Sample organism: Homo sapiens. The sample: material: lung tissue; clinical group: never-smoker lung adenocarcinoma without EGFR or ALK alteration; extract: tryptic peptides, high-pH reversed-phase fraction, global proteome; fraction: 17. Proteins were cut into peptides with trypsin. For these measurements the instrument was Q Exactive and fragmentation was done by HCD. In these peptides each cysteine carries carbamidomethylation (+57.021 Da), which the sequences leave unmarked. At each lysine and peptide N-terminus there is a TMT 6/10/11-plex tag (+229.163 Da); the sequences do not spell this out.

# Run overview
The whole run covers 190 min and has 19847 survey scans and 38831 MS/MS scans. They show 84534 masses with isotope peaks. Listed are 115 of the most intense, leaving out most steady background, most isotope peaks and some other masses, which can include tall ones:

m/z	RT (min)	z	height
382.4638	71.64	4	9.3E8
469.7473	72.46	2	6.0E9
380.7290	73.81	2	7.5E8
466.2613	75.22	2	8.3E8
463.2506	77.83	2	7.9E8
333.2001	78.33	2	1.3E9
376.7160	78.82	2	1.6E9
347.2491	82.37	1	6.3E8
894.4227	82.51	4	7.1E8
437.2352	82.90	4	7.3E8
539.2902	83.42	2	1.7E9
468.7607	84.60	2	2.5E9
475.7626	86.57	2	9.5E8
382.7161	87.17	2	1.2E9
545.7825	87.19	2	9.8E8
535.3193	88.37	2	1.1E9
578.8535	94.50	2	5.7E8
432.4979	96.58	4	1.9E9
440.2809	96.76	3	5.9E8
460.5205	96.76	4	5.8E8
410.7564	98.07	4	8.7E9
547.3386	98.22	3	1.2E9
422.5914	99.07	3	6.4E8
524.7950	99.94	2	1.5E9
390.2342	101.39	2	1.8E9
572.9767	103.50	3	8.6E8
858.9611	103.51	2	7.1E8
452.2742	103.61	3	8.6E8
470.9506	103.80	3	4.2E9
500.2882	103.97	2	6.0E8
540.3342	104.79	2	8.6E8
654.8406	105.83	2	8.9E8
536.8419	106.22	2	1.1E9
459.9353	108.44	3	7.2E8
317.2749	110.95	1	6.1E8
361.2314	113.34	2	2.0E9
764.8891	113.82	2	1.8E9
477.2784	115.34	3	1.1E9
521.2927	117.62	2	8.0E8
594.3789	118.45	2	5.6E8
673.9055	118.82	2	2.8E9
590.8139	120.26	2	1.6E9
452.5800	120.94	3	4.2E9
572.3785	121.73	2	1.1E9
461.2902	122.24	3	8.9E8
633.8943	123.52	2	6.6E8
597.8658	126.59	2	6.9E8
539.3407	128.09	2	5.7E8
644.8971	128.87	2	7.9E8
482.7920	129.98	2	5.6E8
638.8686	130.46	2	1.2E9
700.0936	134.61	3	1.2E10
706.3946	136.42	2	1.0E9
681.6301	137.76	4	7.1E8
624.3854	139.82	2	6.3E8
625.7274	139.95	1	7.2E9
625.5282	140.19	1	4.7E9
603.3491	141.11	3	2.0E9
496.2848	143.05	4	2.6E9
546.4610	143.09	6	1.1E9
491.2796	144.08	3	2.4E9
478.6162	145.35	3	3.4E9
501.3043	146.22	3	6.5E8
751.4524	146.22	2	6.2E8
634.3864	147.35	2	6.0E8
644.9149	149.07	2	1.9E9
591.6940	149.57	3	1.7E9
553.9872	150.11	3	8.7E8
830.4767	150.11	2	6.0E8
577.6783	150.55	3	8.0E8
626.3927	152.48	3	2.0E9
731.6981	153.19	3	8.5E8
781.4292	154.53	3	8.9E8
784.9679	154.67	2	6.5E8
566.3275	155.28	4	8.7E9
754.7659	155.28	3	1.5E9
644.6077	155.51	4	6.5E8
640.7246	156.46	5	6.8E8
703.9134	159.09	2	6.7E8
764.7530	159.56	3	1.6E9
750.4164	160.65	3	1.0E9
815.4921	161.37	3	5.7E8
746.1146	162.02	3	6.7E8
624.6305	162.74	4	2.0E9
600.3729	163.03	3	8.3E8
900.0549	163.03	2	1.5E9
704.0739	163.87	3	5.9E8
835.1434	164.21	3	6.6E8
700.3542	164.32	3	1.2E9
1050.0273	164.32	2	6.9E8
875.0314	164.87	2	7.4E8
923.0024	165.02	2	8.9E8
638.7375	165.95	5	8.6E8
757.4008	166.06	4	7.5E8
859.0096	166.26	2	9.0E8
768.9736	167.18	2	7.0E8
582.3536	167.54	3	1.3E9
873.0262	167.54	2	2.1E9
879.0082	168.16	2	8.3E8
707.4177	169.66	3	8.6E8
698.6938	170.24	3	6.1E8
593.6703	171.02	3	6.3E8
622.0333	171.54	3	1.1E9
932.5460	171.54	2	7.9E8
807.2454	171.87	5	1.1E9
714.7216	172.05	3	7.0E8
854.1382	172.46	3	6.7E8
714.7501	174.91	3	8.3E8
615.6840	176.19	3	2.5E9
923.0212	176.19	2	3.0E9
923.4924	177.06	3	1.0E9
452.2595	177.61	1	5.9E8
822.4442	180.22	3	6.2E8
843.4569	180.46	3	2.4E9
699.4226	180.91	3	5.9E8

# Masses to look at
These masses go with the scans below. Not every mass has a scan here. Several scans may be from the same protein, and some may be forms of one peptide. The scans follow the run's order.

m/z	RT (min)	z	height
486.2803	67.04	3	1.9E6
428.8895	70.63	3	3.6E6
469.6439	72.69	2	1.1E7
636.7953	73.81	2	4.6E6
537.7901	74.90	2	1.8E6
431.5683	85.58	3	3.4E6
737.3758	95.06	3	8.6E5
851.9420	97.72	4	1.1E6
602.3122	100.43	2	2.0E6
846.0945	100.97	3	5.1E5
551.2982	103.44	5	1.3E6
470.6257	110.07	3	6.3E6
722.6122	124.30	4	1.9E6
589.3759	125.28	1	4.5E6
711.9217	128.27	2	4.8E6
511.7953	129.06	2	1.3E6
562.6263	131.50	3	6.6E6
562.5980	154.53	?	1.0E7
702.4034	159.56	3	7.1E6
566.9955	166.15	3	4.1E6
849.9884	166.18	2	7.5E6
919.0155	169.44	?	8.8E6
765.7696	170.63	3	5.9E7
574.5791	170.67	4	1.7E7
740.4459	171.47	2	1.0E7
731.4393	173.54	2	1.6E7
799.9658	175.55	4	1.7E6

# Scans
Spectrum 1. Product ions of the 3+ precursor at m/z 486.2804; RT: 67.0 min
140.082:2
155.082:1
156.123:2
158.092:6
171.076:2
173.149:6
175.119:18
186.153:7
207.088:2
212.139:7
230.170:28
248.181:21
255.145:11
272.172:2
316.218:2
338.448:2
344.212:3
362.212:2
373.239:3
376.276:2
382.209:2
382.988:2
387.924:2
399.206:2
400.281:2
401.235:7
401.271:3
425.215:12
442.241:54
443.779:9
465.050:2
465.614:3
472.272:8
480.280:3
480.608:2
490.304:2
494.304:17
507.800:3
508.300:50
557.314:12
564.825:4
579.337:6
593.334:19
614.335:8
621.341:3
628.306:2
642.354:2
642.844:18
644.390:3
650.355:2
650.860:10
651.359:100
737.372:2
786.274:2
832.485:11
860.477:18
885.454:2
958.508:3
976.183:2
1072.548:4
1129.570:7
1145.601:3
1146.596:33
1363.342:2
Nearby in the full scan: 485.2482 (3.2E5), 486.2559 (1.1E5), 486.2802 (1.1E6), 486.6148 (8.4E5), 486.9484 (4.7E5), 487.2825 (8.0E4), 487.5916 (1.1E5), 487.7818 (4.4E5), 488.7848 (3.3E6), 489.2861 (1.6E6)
Peak labels: y1 (175.119) | y2 (272.172) | y4 (442.241) | y6 (628.306) | y9++ (557.314) | b1 (344.212) | b2 (401.235) | b3 (472.272) | b5++ (443.779) | b6++ (508.300) | b7++ (564.825) | b8++ (593.334) | y1-NH3 (158.092) | y2-NH3 (255.145) | y4-NH3 (425.215) | a1 (316.218) | a2 (373.239) | precursor-H2O+++ (480.280) | precursor-NH3+++ (480.608) | cleaved tag (230.170)
First choice: NGAKGEP(+15.99)GPR
Assignment confidence: 0.90
Not ruled out: nothing close
Protein: Collagen alpha-1(III) chain (COL3A1, P02461)

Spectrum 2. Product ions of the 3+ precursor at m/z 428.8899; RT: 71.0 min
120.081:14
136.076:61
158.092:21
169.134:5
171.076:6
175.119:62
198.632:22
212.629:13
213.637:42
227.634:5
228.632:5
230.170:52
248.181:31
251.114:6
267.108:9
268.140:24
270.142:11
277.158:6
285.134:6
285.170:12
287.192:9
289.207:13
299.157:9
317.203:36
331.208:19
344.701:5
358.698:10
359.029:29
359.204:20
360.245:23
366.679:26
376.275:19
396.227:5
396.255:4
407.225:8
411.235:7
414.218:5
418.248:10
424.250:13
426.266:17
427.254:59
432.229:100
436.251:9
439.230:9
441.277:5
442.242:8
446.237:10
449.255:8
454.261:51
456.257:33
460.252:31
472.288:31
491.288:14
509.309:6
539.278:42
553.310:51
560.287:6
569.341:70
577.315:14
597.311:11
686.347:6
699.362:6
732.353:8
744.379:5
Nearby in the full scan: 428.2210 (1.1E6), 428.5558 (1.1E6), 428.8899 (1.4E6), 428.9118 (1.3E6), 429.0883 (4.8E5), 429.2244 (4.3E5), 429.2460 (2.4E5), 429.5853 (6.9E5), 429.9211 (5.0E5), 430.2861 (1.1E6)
Peak labels: y1 (175.119) | y3 (359.204) | y4 (456.257) | y4++ (228.632) | y5 (553.310) | y5++ (277.158) | b1 (317.203) | b2 (454.261) | b2++ (227.634) | b4 (732.353) | b4++ (366.679) | y1-NH3 (158.092) | y4-NH3 (439.230) | b2-H2O (436.251) | a1 (289.207) | a2 (426.266) | immonium Y (136.076) | cleaved tag (230.170)
First choice: SHYDPPPSR
Assignment confidence: 0.99
Not ruled out: nothing close
Protein: Chordin-like protein 1 (CHRDL1, Q9BU40)

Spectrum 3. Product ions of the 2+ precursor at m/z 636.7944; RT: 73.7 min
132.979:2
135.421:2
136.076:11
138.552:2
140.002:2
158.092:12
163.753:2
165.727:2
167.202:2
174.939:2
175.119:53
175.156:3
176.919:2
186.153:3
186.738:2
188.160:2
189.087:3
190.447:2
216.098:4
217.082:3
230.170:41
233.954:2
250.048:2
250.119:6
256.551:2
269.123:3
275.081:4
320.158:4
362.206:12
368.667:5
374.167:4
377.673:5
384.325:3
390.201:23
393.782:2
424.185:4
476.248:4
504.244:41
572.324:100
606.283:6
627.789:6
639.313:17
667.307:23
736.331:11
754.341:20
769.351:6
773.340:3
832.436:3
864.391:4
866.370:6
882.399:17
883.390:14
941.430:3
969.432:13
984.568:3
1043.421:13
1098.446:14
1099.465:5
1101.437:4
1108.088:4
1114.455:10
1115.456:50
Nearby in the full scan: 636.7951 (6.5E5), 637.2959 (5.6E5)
Peak labels: y1 (175.119) | y5 (606.283) | y6 (769.351) | y7 (883.390) | b1 (390.201) | b2 (504.244) | b3 (667.307) | b4 (754.341) | b5 (882.399) | b6 (969.432) | y1-NH3 (158.092) | y3-NH3 (374.167) | y7-NH3 (866.370) | b4-H2O (736.331) | b5-H2O (864.391) | a1 (362.206) | a2 (476.248) | a3 (639.313) | a6 (941.430) | precursor-H2O++ (627.789) | int. SE-CO (189.087) | int. SQ (216.098) | int. SE (217.082) | immonium Y (136.076) | cleaved tag (230.170)
First choice: CNYSQSER
Assignment confidence: 0.99
Not ruled out: nothing close
Protein: Zinc finger CCCH-type antiviral protein 1 (ZC3HAV1, Q7Z2W4)

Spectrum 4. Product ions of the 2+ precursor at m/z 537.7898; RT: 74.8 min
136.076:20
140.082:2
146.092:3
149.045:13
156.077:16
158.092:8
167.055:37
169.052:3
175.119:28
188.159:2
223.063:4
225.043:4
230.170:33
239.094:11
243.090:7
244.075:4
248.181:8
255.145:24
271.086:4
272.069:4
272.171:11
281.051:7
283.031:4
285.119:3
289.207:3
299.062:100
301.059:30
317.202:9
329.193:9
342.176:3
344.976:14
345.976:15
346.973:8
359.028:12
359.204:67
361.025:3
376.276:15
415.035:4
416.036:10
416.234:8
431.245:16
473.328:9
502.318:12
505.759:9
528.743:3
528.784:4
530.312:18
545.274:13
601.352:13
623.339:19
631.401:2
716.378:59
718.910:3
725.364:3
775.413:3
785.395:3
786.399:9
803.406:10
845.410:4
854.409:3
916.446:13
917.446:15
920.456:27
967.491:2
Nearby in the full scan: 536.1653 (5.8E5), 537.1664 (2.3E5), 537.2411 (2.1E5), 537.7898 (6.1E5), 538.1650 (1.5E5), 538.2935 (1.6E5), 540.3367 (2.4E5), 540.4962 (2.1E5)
Peak labels: y1 (175.119) | y2 (272.171) | y3 (359.204) | b1 (317.202) | b2 (431.245) | b3 (530.312) | b4 (601.352) | b5 (716.378) | b6 (803.406) | y1-NH3 (158.092) | y2-NH3 (255.145) | y3-NH3 (342.176) | b6-H2O (785.395) | a1 (289.207) | a3 (502.318) | a6 (775.413) | precursor-H2O++ (528.784) | cleaved tag (230.170)
First choice: SNVADSPR
Assignment confidence: 0.99
Not ruled out: nothing close
Protein: Translocating chain-associated membrane protein 1 (TRAM1, Q15629)

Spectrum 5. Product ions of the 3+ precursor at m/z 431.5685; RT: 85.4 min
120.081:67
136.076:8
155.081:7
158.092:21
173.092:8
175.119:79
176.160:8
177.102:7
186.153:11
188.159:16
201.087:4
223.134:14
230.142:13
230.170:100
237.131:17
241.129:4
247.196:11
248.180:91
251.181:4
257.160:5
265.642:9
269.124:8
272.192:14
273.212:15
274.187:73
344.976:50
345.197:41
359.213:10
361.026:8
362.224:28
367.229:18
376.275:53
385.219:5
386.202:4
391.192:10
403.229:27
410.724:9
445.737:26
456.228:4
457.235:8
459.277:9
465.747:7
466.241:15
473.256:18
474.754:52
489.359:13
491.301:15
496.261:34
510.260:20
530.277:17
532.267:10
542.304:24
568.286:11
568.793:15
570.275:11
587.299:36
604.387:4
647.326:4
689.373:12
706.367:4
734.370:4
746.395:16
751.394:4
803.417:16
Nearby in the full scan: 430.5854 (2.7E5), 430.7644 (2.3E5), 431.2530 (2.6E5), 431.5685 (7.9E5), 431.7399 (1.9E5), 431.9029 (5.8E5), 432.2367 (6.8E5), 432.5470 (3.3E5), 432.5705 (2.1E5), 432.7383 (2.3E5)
Peak labels: y1 (175.119) | y2 (274.187) | y3 (403.229) | y7++ (410.724) | y8++ (474.754) | b1 (345.197) | b2 (473.256) | b3 (530.277) | b4 (587.299) | b5 (734.370) | b6++ (445.737) | b7++ (510.260) | y1-NH3 (158.092) | y2-NH3 (257.160) | y3-H2O (385.219) | y3-NH3 (386.202) | y4-NH3 (542.304) | y5-NH3 (689.373) | y6-NH3 (746.395) | y7-NH3 (803.417) | y8-H2O++ (465.747) | y8-NH3++ (466.241) | b2-NH3 (456.228) | b4-NH3 (570.275) | a5 (706.367) | immonium F (120.081) | cleaved tag (230.170)
First choice: DQGGFREVR
Assignment confidence: 0.99
Not ruled out: nothing close
Protein: Far upstream element-binding protein 1 (FUBP1, Q96AE4)

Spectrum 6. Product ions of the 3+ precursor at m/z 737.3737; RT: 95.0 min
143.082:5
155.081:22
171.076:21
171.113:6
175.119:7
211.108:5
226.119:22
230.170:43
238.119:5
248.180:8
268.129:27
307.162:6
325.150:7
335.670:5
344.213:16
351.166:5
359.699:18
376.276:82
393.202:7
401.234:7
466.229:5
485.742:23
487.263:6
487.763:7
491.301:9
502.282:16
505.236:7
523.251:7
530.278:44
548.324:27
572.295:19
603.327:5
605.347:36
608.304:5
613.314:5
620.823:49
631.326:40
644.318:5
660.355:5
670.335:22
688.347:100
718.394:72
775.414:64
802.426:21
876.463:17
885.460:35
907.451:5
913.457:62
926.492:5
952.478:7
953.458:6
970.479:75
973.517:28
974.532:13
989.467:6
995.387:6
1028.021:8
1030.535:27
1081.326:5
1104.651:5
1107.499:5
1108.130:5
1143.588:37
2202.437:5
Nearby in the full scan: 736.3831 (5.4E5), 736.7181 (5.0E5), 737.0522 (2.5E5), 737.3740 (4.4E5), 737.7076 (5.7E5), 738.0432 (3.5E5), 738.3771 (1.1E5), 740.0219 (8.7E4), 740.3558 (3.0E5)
Peak labels: y1 (376.276) | y2 (491.301) | y3 (548.324) | y4 (605.347) | y5 (718.394) | y5++ (359.699) | y6 (775.414) | y7 (876.463) | y8 (973.517) | y8++ (487.263) | y9 (1030.535) | y10 (1143.588) | y10++ (572.295) | y11++ (620.823) | b1 (344.213) | b2 (401.234) | b3 (530.278) | b4 (631.326) | b5 (688.347) | b7 (913.457) | b8 (970.479) | b4-H2O (613.314) | b5-H2O (670.335) | b8-H2O (952.478) | b8-NH3 (953.458) | a3 (502.282) | a4 (603.327) | a5 (660.355) | a7 (885.460) | int. P(+15.99)G-CO (143.082) | int. GP (155.081) | int. P(+15.99)G (171.076) | int. PP(+15.99) (211.108) | int. PQ (226.119) | int. GPP(+15.99) (268.129) | int. GPP(+15.99)G (325.150) | int. PP(+15.99)GPT (466.229) | int. PP(+15.99)GPTG (523.251) | cleaved tag (230.170) | y8++ isotope (487.763)
First choice: NGETGPQGPP(+15.99)GPTGP(+15.99)GGDK
Assignment confidence: 0.90
Not ruled out: nothing close
Protein: Collagen alpha-1(III) chain (COL3A1, P02461)

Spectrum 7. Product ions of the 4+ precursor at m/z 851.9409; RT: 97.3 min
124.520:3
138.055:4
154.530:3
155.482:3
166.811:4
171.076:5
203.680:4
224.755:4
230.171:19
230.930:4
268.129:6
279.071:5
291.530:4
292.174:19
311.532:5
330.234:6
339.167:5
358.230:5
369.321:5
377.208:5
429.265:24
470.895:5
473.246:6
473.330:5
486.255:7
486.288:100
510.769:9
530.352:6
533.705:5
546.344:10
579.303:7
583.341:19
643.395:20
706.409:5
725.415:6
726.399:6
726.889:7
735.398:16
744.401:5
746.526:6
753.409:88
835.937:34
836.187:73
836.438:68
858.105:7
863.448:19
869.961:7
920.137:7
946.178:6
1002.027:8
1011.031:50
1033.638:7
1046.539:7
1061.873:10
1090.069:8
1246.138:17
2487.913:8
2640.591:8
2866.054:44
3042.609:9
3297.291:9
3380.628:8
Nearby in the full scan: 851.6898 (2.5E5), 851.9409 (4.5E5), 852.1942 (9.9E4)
Peak labels: y2 (473.330) | y3 (530.352) | y4 (643.395) | y13++ (735.398) | b2 (358.230) | b3 (429.265) | b4 (486.288) | b5 (583.341) | b7 (753.409) | y13-H2O++ (726.399) | y13-NH3++ (726.889) | a2 (330.234) | a7 (725.415) | precursor-CH4SO++++ (835.937) | int. GPP(+15.99) (268.129) | int. AGPP(+15.99) (339.167) | cleaved tag (230.171) | precursor-CH4SO++++ isotope (836.187) | precursor-CH4SO++++ 2nd isotope (836.438)
First choice: GAAGPP(+15.99)GPP(+15.99)GAAGTP(+15.99)GLQGM(+15.99)P(+15.99)GERGGLGSP(+15.99)GPK
Assignment confidence: 0.35
Not ruled out: none of these (prob. 0.65)
Protein: Collagen alpha-1(III) chain (COL3A1, P02461), if the peptide is right

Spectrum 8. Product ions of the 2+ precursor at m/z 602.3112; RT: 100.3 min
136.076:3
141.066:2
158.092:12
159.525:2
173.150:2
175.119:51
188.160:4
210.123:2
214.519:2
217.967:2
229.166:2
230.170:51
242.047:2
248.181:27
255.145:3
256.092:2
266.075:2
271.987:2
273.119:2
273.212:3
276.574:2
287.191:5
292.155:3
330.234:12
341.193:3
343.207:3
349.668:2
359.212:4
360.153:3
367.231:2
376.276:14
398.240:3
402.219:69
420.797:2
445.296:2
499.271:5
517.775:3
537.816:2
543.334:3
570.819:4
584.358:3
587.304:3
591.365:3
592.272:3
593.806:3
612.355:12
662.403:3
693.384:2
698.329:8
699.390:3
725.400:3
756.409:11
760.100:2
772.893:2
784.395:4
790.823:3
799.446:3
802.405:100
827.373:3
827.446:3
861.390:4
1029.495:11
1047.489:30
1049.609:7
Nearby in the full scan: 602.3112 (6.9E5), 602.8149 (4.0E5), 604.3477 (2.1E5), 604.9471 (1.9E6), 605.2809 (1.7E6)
Peak labels: y1 (175.119) | y6 (592.272) | y8 (802.405) | b1 (287.191) | b2 (402.219) | b3 (499.271) | b4 (612.355) | b5 (699.390) | b6 (756.409) | b7 (827.446) | y1-NH3 (158.092) | y2-NH3 (273.119) | y3-NH3 (360.153) | y8-H2O (784.395) | a4 (584.358) | a7 (799.446) | cleaved tag (230.170)
First choice: GDPLSGASDR
Assignment confidence: 0.99
Not ruled out: nothing close
Protein: Retrotransposon-like protein 1 (RTL1, A6NKG5)

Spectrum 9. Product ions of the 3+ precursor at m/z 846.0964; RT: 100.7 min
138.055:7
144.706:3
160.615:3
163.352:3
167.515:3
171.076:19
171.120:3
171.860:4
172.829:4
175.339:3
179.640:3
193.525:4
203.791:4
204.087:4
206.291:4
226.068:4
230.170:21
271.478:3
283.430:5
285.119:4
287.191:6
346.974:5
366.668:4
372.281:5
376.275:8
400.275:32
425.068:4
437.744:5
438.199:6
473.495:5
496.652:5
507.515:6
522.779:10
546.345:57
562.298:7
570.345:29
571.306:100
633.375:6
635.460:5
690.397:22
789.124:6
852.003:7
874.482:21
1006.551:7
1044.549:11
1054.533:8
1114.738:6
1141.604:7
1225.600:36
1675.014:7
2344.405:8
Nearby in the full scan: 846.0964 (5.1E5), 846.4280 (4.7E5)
Peak labels: y1 (376.275) | y3 (546.345) | y4 (633.375) | y5 (690.397) | y7 (874.482) | y7++ (437.744) | y9 (1044.549) | y9++ (522.779) | y10 (1141.604) | y10++ (571.306) | b1 (287.191) | b2 (400.275) | b4 (570.345) | b9 (1054.533) | b11 (1225.600) | y10-H2O++ (562.298) | a2 (372.281) | int. P(+15.99)G (171.076) | int. GNP(+15.99) (285.119) | int. P(+15.99)GPP(+15.99)G (438.199) | cleaved tag (230.170)
First choice: GLP(+15.99)GP(+15.99)P(+15.99)GSNGNP(+15.99)GPP(+15.99)GPSGSP(+15.99)GK
Assignment confidence: 0.75
Not ruled out: none of these (prob. 0.25)
Protein: Collagen alpha-1(III) chain (COL3A1, P02461), if the peptide is right

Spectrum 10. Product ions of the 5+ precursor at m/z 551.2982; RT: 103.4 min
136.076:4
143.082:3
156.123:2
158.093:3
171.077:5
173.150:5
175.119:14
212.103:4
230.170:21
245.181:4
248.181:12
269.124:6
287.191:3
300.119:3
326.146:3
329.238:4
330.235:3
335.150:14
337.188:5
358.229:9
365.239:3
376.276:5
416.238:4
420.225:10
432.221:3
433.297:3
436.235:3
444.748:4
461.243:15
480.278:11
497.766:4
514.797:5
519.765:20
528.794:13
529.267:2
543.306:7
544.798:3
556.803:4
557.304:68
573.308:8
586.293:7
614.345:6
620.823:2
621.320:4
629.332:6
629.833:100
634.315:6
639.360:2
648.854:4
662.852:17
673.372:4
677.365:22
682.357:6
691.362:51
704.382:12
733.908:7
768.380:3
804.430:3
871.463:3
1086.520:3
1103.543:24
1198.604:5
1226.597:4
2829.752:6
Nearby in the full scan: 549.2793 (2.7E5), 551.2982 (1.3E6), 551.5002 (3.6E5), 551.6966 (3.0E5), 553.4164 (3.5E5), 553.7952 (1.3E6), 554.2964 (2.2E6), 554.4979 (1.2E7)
Peak labels: y1 (175.119) | y4 (432.221) | y7++ (480.278) | y8++ (544.798) | y9++ (573.308) | y10++ (629.833) | y10+++ (420.225) | b1 (287.191) | b2 (358.229) | b6++ (416.238) | b7++ (444.748) | b9++ (528.794) | b10++ (557.304) | b12++ (662.852) | b13++ (691.362) | b15++ (804.430) | y1-NH3 (158.093) | y10-H2O++ (620.823) | y10-NH3++ (621.320) | y11-H2O++ (677.365) | b7-NH3 (871.463) | b7-NH3++ (436.235) | b13-H2O++ (682.357) | a2 (330.235) | int. P(+15.99)G-CO (143.082) | int. P(+15.99)G (171.077) | int. PN (212.103) | int. GPN (269.124) | int. P(+15.99)GE (300.119) | int. GPNG (326.146) | cleaved tag (230.170)
First choice: GAP(+15.99)GFRGPAGPNGIP(+15.99)GEKGP(+15.99)AGER
Assignment confidence: 0.70
Not ruled out: none of these (prob. 0.30)
Protein: Collagen alpha-1(III) chain (COL3A1, P02461), if the peptide is right

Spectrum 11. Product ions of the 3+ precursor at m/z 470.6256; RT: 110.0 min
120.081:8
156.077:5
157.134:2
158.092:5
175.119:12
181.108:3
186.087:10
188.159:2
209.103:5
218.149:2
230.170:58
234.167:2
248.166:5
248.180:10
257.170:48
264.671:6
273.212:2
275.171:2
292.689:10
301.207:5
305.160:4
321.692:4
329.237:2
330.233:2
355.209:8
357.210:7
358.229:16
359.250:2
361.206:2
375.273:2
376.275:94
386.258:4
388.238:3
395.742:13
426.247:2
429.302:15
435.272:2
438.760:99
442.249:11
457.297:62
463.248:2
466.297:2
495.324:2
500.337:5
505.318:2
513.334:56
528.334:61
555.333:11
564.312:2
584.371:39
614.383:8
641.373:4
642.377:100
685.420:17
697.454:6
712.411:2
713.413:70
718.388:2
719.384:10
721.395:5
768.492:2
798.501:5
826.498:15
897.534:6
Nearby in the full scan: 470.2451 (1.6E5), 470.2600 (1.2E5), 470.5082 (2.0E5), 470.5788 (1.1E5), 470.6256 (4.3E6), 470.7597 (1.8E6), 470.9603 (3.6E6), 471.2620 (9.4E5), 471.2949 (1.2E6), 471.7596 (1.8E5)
Peak labels: y1 (376.275) | y2 (513.334) | y2++ (257.170) | y3 (584.371) | y3++ (292.689) | y4 (697.454) | y5 (768.492) | y9++ (555.333) | b1 (301.207) | b2 (358.229) | b3 (457.297) | b4 (528.334) | b5 (642.377) | b6 (713.413) | b7 (826.498) | b8 (897.534) | y1-NH3 (359.250) | y2-H2O (495.324) | a1 (273.212) | a2 (330.233) | a3 (429.302) | a4 (500.337) | a5 (614.383) | a6 (685.420) | a7 (798.501) | int. AN-CO (158.092) | int. AH-CO (181.108) | int. AN (186.087) | int. AH (209.103) | cleaved tag (230.170)
First choice: AGVANALAHK
Assignment confidence: 0.99
Not ruled out: nothing close
Protein: Hemoglobin subunit beta (HBB, P68871) (or a close relative)

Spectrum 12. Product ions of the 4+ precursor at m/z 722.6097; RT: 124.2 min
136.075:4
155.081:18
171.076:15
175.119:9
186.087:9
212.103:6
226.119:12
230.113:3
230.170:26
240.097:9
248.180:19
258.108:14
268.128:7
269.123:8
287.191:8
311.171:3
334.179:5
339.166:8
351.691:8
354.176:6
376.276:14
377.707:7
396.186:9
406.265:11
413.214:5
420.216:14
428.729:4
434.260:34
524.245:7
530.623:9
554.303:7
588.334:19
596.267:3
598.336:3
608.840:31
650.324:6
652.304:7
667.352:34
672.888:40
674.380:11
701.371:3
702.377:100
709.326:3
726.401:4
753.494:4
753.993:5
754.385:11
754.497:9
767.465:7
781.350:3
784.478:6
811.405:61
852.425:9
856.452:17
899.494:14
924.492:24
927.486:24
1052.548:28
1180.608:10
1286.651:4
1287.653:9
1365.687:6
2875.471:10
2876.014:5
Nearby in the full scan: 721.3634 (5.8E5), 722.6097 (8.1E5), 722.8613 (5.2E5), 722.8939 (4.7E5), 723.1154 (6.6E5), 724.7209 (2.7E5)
Peak labels: y1 (175.119) | y6 (554.303) | y7 (667.352) | y7++ (334.179) | y8 (754.385) | y9 (811.405) | y10 (924.492) | y12 (1052.548) | y13 (1180.608) | y15 (1365.687) | y19++ (852.425) | b1 (287.191) | b2 (434.260) | b4 (588.334) | b5 (702.377) | b7 (856.452) | b8 (927.486) | y7-NH3 (650.324) | a2 (406.265) | a5 (674.380) | a8 (899.494) | int. PG (155.081) | int. P(+15.99)G (171.076) | int. GQ (186.087) | int. NP (212.103) | int. PGA (226.119) | int. P(+15.99)GS-H2O (240.097) | int. P(+15.99)GS (258.108) | int. P(+15.99)GP (268.128) | int. PGN (269.123) | int. PGAP(+15.99) (339.166) | int. PAGQ (354.176) | int. PGAP(+15.99)G (396.186) | int. P(+15.99)GPAGQ (524.245) | cleaved tag (230.170)
First choice: GFPGNPGAP(+15.99)GSP(+15.99)GPAGQQGAIGSP(+15.99)GPAGPR
Assignment confidence: 0.65
Not ruled out: none of these (prob. 0.35)
Protein: Collagen alpha-1(III) chain (COL3A1, P02461), if the peptide is right

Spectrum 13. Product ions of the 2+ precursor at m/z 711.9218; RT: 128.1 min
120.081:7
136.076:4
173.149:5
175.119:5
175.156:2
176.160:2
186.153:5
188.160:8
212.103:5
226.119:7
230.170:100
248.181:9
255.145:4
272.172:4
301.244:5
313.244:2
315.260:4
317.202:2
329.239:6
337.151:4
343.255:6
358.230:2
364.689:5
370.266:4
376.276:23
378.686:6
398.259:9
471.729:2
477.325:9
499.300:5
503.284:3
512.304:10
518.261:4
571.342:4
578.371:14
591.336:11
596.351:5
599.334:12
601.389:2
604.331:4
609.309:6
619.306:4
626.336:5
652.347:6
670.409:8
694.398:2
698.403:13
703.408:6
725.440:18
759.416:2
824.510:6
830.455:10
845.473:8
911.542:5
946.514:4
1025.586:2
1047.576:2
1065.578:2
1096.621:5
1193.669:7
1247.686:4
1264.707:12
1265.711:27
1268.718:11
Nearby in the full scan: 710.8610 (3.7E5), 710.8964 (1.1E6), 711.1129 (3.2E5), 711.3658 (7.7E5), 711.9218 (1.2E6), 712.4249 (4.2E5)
Peak labels: y1 (376.276) | y2 (477.325) | y3 (578.371) | y4 (725.440) | y5 (824.510) | y6 (911.542) | y7 (1025.586) | y8 (1096.621) | b2 (398.259) | b3 (512.304) | b4 (599.334) | b5 (698.403) | b6 (845.473) | b7 (946.514) | b8 (1047.576) | a2 (370.266) | a4 (571.342) | a5 (670.409) | precursor-NH3++ (703.408) | immonium F (120.081) | cleaved tag (230.170)
First choice: PANSVFTTK
Assignment confidence: 0.99
Not ruled out: nothing close
Protein: Zinc finger CCCH-type antiviral protein 1 (ZC3HAV1, Q7Z2W4)

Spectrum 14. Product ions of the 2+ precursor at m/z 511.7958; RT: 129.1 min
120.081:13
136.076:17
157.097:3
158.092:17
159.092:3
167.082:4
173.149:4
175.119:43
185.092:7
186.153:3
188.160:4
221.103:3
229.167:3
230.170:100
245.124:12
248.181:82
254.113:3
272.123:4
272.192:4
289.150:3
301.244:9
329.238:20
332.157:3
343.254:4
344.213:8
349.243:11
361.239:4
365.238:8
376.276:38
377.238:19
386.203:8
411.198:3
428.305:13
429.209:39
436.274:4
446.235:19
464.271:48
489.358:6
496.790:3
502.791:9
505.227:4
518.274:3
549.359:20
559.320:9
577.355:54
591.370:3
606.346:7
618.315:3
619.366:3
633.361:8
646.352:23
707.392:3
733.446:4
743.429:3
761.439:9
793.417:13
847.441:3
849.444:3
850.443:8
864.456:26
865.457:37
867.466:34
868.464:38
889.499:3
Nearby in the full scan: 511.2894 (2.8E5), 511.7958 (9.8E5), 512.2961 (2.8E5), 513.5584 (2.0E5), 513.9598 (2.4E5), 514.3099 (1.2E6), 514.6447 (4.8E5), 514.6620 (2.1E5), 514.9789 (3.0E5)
Peak labels: y1 (175.119) | y4 (446.235) | y5 (559.320) | y6 (646.352) | b1 (377.238) | b2 (464.271) | b3 (577.355) | b5 (761.439) | y1-NH3 (158.092) | y2-NH3 (245.124) | y3-NH3 (332.157) | y4-NH3 (429.209) | b5-H2O (743.429) | a1 (349.243) | a2 (436.274) | a3 (549.359) | a5 (733.446) | precursor-H2O++ (502.791) | int. PSS-H2O (254.113) | int. PSS (272.123) | immonium F (120.081) | cleaved tag (230.170)
First choice: FSLPSSR
Assignment confidence: 0.95
Not ruled out: nothing close
Protein: Plexin-C1 (PLXNC1, O60486)

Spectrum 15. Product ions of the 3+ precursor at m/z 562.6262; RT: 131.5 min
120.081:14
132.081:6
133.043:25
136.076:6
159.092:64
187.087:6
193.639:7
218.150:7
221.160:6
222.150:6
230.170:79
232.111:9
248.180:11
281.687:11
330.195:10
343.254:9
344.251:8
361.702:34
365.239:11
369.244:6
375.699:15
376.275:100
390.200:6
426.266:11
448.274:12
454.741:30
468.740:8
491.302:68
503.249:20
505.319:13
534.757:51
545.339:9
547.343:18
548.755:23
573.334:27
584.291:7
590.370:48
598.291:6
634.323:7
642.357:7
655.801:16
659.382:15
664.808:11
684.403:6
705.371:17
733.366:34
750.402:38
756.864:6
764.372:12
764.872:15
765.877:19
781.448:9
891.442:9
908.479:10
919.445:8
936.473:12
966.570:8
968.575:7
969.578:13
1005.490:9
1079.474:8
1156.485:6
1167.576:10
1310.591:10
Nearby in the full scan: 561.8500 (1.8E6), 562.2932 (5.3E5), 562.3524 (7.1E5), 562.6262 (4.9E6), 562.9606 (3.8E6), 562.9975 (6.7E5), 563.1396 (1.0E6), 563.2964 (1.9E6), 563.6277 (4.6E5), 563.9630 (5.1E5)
Peak labels: y1 (376.275) | y2 (491.302) | b1++ (193.639) | b2++ (222.150) | b4++ (375.699) | b5 (936.473) | b5++ (468.740) | b6++ (548.755) | b7++ (598.291) | b8 (1310.591) | b8++ (655.801) | b2-NH3 (426.266) | b3-NH3 (573.334) | b4-NH3 (733.366) | b5-NH3 (919.445) | b6-NH3 (1079.474) | a5 (908.479) | immonium F (120.081) | immonium C(cam) (133.043) | immonium W (159.092) | cleaved tag (230.170)
First choice: RGFCWCVDK
Assignment confidence: 0.98
Not ruled out: nothing close
Protein: Insulin-like growth factor-binding protein 3 (IGFBP3, P17936)

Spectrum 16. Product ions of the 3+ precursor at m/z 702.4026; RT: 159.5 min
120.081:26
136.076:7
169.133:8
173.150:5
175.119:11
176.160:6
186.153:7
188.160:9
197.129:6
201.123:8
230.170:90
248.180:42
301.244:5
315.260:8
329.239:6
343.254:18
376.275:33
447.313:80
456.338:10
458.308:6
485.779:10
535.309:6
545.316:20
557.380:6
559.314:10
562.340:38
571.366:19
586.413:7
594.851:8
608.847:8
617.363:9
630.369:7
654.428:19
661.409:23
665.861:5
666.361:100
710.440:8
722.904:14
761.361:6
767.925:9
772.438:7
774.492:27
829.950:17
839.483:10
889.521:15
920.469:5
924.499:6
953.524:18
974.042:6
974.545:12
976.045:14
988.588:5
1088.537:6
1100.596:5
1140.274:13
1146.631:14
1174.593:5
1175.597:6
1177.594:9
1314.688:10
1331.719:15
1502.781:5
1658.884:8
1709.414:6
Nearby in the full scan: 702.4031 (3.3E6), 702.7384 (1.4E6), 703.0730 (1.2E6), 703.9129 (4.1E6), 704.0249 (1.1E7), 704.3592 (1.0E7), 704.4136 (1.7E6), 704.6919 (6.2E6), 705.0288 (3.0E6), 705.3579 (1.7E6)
Peak labels: y1 (376.275) | y2 (447.313) | y3 (562.340) | y4 (661.409) | y5 (774.492) | y6 (889.521) | y7 (988.588) | y11++ (767.925) | b1 (343.254) | b2 (456.338) | b3 (571.366) | b6++ (485.779) | b7++ (559.314) | b8++ (608.847) | b9 (1331.719) | b9++ (666.361) | b10++ (722.904) | b11++ (772.438) | b12 (1658.884) | b12++ (829.950) | y3-NH3 (545.316) | b4-NH3 (710.440) | b5-NH3 (839.483) | b6-NH3 (953.524) | b7-NH3 (1100.596) | b9-NH3 (1314.688) | a1 (315.260) | immonium F (120.081) | cleaved tag (230.170)
First choice: LIDRENFVDIVDAK
Assignment confidence: 0.99
Not ruled out: nothing close
Protein: Cytochrome c oxidase assembly factor 1 homolog (COA1, Q9GZY4)

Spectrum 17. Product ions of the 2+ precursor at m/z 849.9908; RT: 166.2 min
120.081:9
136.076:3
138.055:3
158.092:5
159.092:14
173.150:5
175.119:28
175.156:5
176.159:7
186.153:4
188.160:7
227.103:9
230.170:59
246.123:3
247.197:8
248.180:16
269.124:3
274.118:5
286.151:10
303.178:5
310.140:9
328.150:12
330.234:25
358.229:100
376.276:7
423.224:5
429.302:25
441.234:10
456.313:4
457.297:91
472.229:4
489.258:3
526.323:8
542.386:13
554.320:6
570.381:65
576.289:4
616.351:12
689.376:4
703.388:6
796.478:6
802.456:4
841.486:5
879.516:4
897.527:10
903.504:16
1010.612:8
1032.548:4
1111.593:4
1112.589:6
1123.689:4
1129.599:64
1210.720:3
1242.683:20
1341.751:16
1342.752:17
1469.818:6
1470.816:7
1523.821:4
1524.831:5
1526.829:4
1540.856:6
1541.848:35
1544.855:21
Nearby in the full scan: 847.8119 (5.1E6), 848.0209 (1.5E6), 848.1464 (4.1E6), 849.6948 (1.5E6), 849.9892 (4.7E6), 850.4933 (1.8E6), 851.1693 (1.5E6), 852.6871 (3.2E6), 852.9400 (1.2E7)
Peak labels: y1 (175.119) | y2 (303.178) | y3 (489.258) | y4 (576.289) | y5 (689.376) | y6 (802.456) | y7 (903.504) | y8 (1032.548) | y9 (1129.599) | y10 (1242.683) | y11 (1341.751) | b1 (358.229) | b2 (457.297) | b3 (570.381) | b5 (796.478) | b6 (897.527) | b7 (1010.612) | b8 (1123.689) | b9 (1210.720) | y1-NH3 (158.092) | y2-NH3 (286.151) | y3-NH3 (472.229) | y9-H2O (1111.593) | b6-H2O (879.516) | a1 (330.234) | a2 (429.302) | a3 (542.386) | int. PE (227.103) | int. SW-CO (246.123) | int. SW (274.118) | int. PET-H2O (310.140) | int. PET (328.150) | int. IPET (441.234) | int. PETLL (554.320) | immonium W (159.092) | cleaved tag (230.170) | y11 isotope (1342.752)
First choice: QVIPETLLSWQR
Assignment confidence: 0.99
Not ruled out: nothing close
Protein: Phospholipase B-like 1 (PLBD1, Q6P4A8)

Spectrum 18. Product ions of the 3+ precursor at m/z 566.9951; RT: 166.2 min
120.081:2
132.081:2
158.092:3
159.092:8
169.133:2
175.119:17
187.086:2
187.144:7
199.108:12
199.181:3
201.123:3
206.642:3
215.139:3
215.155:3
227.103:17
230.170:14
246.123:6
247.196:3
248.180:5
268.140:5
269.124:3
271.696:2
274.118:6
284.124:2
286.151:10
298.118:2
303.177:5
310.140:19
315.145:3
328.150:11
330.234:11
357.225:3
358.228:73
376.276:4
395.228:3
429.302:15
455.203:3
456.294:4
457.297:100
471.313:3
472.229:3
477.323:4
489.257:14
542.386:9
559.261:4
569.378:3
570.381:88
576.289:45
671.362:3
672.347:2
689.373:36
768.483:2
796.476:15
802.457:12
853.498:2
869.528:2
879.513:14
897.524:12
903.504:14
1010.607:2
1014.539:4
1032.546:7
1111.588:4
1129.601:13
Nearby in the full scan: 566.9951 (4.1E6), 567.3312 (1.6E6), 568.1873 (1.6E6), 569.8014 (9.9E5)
The same neutral mass as scan 17, at another charge and at about the same time. Recurring here: scan 17's y2, y3, y4, y5, y6, y7, y8 and y9.
Peak labels: y1 (175.119) | y2 (303.177) | y3 (489.257) | y4 (576.289) | y5 (689.373) | y6 (802.457) | y7 (903.504) | y8 (1032.546) | y9 (1129.601) | b1 (358.228) | b2 (457.297) | b3 (570.381) | b5 (796.476) | b6 (897.524) | b7 (1010.607) | y1-NH3 (158.092) | y2-NH3 (286.151) | y3-NH3 (472.229) | y4-NH3 (559.261) | y5-H2O (671.362) | y5-NH3 (672.347) | y8-H2O (1014.539) | y9-H2O (1111.588) | b6-H2O (879.513) | a1 (330.234) | a2 (429.302) | a3 (542.386) | a5 (768.483) | a6 (869.528) | int. TL-CO (187.144) | int. PE-CO (199.108) | int. LS (201.123) | int. TL (215.139) | int. PE (227.103) | int. SW-CO (246.123) | int. SW (274.118) | int. PET-H2O (310.140) | int. WQ (315.145) | int. PET (328.150) | immonium W (159.092) | cleaved tag (230.170)
First choice: QVIPETLLSWQR
Assignment confidence: 0.99
Not ruled out: nothing close
Protein: Phospholipase B-like 1 (PLBD1, Q6P4A8)

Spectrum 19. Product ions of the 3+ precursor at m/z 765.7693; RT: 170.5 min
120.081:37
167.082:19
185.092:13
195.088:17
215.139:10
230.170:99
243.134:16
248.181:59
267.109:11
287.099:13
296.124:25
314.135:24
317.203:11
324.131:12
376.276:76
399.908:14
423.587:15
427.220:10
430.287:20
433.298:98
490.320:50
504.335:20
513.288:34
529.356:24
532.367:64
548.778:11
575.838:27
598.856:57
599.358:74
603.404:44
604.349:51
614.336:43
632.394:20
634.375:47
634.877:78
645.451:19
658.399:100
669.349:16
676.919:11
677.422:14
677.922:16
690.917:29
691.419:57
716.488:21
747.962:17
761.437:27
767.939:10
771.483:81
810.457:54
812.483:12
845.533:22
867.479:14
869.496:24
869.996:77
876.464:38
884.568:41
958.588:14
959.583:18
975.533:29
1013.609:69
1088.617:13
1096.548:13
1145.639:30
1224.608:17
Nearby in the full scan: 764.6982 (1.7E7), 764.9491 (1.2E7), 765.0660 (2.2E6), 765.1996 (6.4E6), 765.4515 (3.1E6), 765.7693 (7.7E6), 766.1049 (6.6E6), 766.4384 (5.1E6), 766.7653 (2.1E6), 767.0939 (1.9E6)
Peak labels: y1 (376.276) | y2 (504.335) | y3 (632.394) | y4 (761.437) | y5 (876.464) | y6 (975.533) | y7 (1088.617) | y8 (1145.639) | b1 (317.203) | b2 (430.287) | b3 (529.356) | b4 (658.399) | b5 (771.483) | b6 (884.568) | b7 (1013.609) | b8++ (575.838) | b9++ (604.349) | b12++ (767.939) | y12-H2O++ (810.457) | int. EHG (324.131) | cleaved tag (230.170)
First choice: SLVEIIEHGLVDEQQK
Assignment confidence: 0.99
Not ruled out: nothing close
Protein: Splicing factor 3B subunit 1 (SF3B1, O75533)

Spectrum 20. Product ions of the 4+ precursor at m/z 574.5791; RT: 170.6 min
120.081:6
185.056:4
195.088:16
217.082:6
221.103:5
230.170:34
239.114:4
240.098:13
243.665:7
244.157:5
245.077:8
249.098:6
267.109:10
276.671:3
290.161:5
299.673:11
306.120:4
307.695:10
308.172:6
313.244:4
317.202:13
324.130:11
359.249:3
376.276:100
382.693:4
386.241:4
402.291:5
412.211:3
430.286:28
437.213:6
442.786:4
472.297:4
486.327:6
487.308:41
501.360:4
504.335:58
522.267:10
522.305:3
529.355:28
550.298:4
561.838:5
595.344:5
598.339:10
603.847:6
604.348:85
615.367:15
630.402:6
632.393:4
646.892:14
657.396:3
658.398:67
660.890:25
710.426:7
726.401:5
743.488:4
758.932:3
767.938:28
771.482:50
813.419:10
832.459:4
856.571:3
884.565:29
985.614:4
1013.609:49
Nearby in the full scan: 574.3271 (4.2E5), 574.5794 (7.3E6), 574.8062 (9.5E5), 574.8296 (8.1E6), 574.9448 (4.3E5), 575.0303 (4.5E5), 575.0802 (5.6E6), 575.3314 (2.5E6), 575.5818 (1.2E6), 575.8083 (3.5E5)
The same neutral mass as scan 19, in a different charge state and at about the same time. Shared peaks include that scan's b5, b6, b7, b9++, b12++, y1, y2 and y3.
Peak labels: y1 (376.276) | y2 (504.335) | y3 (632.393) | b1 (317.202) | b2 (430.286) | b3 (529.355) | b4 (658.398) | b5 (771.482) | b6 (884.565) | b7 (1013.609) | b9++ (604.348) | b10++ (660.890) | b11++ (710.426) | b12++ (767.938) | b13++ (832.459) | y1-NH3 (359.249) | y2-H2O (486.327) | y2-NH3 (487.308) | y2-NH3++ (244.157) | y3-NH3 (615.367) | b9-H2O++ (595.344) | b12-H2O++ (758.932) | a2 (402.291) | a3 (501.360) | a4 (630.402) | a5 (743.488) | a6 (856.571) | a7 (985.614) | int. HG (195.088) | int. DE-CO (217.082) | int. EH-CO (239.114) | int. DE (245.077) | int. EH-H2O (249.098) | int. EH (267.109) | int. EHG-H2O (306.120) | int. HGL (308.172) | int. EHG (324.130) | int. IEHG (437.213) | cleaved tag (230.170)
First choice: SLVEIIEHGLVDEQQK
Assignment confidence: 0.99
Not ruled out: nothing close
Protein: Splicing factor 3B subunit 1 (SF3B1, O75533)

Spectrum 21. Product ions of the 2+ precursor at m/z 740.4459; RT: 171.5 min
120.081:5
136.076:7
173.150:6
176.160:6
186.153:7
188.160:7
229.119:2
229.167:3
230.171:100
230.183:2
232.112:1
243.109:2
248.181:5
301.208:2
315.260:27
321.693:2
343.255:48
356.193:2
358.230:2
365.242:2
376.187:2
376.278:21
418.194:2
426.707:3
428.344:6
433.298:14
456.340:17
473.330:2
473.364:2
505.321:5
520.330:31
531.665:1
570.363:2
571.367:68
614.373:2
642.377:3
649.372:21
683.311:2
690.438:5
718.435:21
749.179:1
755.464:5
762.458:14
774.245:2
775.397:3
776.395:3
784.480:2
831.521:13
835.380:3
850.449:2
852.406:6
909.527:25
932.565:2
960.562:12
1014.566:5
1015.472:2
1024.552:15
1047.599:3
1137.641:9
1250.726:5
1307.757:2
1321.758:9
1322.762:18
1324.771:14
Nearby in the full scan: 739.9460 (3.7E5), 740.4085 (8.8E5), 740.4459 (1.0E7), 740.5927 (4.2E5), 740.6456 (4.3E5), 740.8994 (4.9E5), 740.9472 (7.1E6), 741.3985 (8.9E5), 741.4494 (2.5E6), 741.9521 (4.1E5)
Peak labels: y1 (376.278) | y2 (433.298) | y3 (520.330) | y4 (649.372) | y5 (762.458) | y6 (909.527) | y7 (1024.552) | y8 (1137.641) | b1 (343.255) | b2 (456.340) | b3 (571.367) | b4 (718.435) | b5 (831.521) | b6 (960.562) | b7 (1047.599) | a1 (315.260) | a2 (428.344) | a4 (690.438) | a6 (932.565) | int. ID (229.119) | int. IDF (376.187) | immonium F (120.081) | cleaved tag (230.171)
First choice: LIDFLESGK
Assignment confidence: 0.99
Not ruled out: nothing close
Protein: Probable ATP-dependent RNA helicase DDX17 (DDX17, Q92841)

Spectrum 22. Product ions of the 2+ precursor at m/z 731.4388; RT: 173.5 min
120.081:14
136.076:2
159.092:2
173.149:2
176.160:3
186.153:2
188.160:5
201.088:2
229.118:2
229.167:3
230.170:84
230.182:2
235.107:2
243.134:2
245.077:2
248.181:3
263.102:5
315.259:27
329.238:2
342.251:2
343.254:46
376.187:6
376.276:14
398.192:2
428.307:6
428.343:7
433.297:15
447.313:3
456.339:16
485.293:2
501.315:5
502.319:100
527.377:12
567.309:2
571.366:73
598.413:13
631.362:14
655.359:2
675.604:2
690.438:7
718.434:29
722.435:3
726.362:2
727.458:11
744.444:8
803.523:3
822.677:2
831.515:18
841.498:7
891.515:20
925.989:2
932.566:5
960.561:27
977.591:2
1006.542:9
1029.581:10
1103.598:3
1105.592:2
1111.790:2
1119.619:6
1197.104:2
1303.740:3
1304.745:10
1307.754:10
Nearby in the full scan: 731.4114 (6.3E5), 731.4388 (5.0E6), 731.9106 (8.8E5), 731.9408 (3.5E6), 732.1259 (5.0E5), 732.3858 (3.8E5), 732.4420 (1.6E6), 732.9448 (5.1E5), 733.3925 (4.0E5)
Relative to scan 21, this peptide measures about 18.01 Da lighter. Shared peaks include scan 21's b1, b2, b3, b4, b5, b6, y1 and y2. Moved by the same mass: scan 21's b7 to 1029.581, y3 to 502.319, y4 to 631.362, y5 to 744.444, y6 to 891.515.
Peak labels: y1 (376.276) | y2 (433.297) | y3 (502.319) | y4 (631.362) | y5 (744.444) | y6 (891.515) | y7 (1006.542) | y8 (1119.619) | b1 (343.254) | b2 (456.339) | b3 (571.366) | b4 (718.434) | b5 (831.515) | b6 (960.561) | b7 (1029.581) | y3-NH3 (485.293) | a1 (315.259) | a2 (428.343) | a4 (690.438) | a5 (803.523) | a6 (932.566) | precursor-H2O++ (722.435) | int. ID (229.118) | int. DF-CO (235.107) | int. LE (243.134) | int. DF (263.102) | int. IDF (376.187) | immonium F (120.081) | cleaved tag (230.170)
First choice: LIDFLES(-18.01)GK
Assignment confidence: 0.90
Not ruled out: nothing close
Protein: Probable ATP-dependent RNA helicase DDX17 (DDX17, Q92841)

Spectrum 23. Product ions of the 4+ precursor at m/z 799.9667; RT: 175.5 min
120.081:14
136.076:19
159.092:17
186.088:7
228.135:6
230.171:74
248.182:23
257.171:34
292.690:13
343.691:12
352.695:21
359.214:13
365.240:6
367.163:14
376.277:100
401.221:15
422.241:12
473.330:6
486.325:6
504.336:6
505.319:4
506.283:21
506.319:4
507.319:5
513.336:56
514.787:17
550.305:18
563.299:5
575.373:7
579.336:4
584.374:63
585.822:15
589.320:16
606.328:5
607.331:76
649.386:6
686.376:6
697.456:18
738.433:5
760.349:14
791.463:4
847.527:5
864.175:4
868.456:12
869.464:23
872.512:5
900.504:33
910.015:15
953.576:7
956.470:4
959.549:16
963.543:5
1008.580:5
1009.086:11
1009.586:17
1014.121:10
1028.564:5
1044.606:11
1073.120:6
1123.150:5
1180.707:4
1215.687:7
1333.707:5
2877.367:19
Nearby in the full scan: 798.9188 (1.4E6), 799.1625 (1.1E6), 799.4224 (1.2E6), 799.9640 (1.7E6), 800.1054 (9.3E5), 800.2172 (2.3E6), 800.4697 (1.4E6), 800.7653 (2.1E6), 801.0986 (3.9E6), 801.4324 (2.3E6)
Compared with scan 11, this peptide measures about 1786.98 Da heavier. Recurring here: that scan's y1, y2, y2++, y3, y3++ and y4.
Peak labels: y1 (376.277) | y2 (513.336) | y2++ (257.171) | y3 (584.374) | y3++ (292.690) | y4 (697.456) | y7 (953.576) | y10 (1180.707) | y15++ (1014.121) | y21+++ (864.175) | b1 (359.214) | b2 (506.283) | b3 (607.331) | b6 (900.504) | b7 (1028.564) | b10 (1333.707) | b12++ (910.015) | b13++ (959.549) | b14++ (1009.086) | b15++ (1044.606) | b16++ (1073.120) | b3-H2O (589.320) | b4-H2O (686.376) | a3 (579.336) | a6 (872.512) | int. AN (186.088) | int. VQ (228.135) | int. PPVQ (422.241) | int. QK (486.325) | int. YQK (649.386) | immonium F (120.081) | immonium Y (136.076) | cleaved tag (230.171) | b14++ isotope (1009.586)
First choice: EFTPPVQAAYQKVVAGVANALAHK
Assignment confidence: 0.99
Not ruled out: nothing close
Protein: Hemoglobin subunit beta (HBB, P68871) (or a close relative)

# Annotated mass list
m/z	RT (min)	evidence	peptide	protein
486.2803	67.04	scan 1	NGAKGEP(+15.99)GPR	COL3A1
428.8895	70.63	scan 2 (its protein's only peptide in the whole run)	SHYDPPPSR	CHRDL1 (rests on one peptide)
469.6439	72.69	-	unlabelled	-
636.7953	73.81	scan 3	CNYSQSER	ZC3HAV1
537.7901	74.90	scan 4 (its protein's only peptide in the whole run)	SNVADSPR	TRAM1 (rests on one peptide)
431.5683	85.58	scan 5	DQGGFREVR	FUBP1
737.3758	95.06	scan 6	NGETGPQGPP(+15.99)GPTGP(+15.99)GGDK	COL3A1
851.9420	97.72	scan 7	GAAGPP(+15.99)GPP(+15.99)GAAGTP(+15.99)GLQGM(+15.99)P(+15.99)GERGGLGSP(+15.99)GPK (only a guess)	COL3A1, if the peptide is right
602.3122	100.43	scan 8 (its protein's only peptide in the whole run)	GDPLSGASDR	RTL1 (rests on one peptide)
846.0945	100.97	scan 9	GLP(+15.99)GP(+15.99)P(+15.99)GSNGNP(+15.99)GPP(+15.99)GPSGSP(+15.99)GK (uncertain)	COL3A1, if the peptide is right
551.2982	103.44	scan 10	GAP(+15.99)GFRGPAGPNGIP(+15.99)GEKGP(+15.99)AGER (uncertain)	COL3A1, if the peptide is right
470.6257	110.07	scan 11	AGVANALAHK	HBB (or a close relative)
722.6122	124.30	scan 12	GFPGNPGAP(+15.99)GSP(+15.99)GPAGQQGAIGSP(+15.99)GPAGPR (uncertain)	COL3A1, if the peptide is right
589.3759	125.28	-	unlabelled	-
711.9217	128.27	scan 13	PANSVFTTK	ZC3HAV1
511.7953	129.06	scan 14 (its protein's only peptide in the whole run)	FSLPSSR	PLXNC1 (rests on one peptide)
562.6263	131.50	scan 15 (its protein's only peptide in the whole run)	RGFCWCVDK	IGFBP3 (rests on one peptide)
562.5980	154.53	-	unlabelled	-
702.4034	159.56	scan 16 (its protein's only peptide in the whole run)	LIDRENFVDIVDAK	COA1 (rests on one peptide)
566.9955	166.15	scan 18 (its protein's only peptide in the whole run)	QVIPETLLSWQR	PLBD1 (rests on one peptide)
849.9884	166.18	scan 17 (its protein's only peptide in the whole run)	QVIPETLLSWQR	PLBD1 (rests on one peptide)
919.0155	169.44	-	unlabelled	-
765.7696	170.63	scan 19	SLVEIIEHGLVDEQQK	SF3B1
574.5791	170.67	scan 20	SLVEIIEHGLVDEQQK	SF3B1
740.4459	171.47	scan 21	LIDFLESGK	DDX17
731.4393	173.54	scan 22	LIDFLES(-18.01)GK	DDX17
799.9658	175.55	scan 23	EFTPPVQAAYQKVVAGVANALAHK	HBB (or a close relative)

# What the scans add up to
- Scans 1 and 6: 2 peptides of Collagen alpha-1(III) chain (COL3A1, P02461). These scans cover residues 437-446 and 611-629 of its 1466 residues. Scans 7, 9, 10 and 12 may belong here too.
- Scans 3 and 13: 2 peptides of Zinc finger CCCH-type antiviral protein 1 (ZC3HAV1, Q7Z2W4). These scans cover residues 96-103 and 598-606 of its 902 residues.
- Scans 11 and 23: 2 peptides of Hemoglobin subunit beta (HBB, P68871). These scans cover residues 122-145 of its 147 residues. 1 of the peptides could also come from a close relative.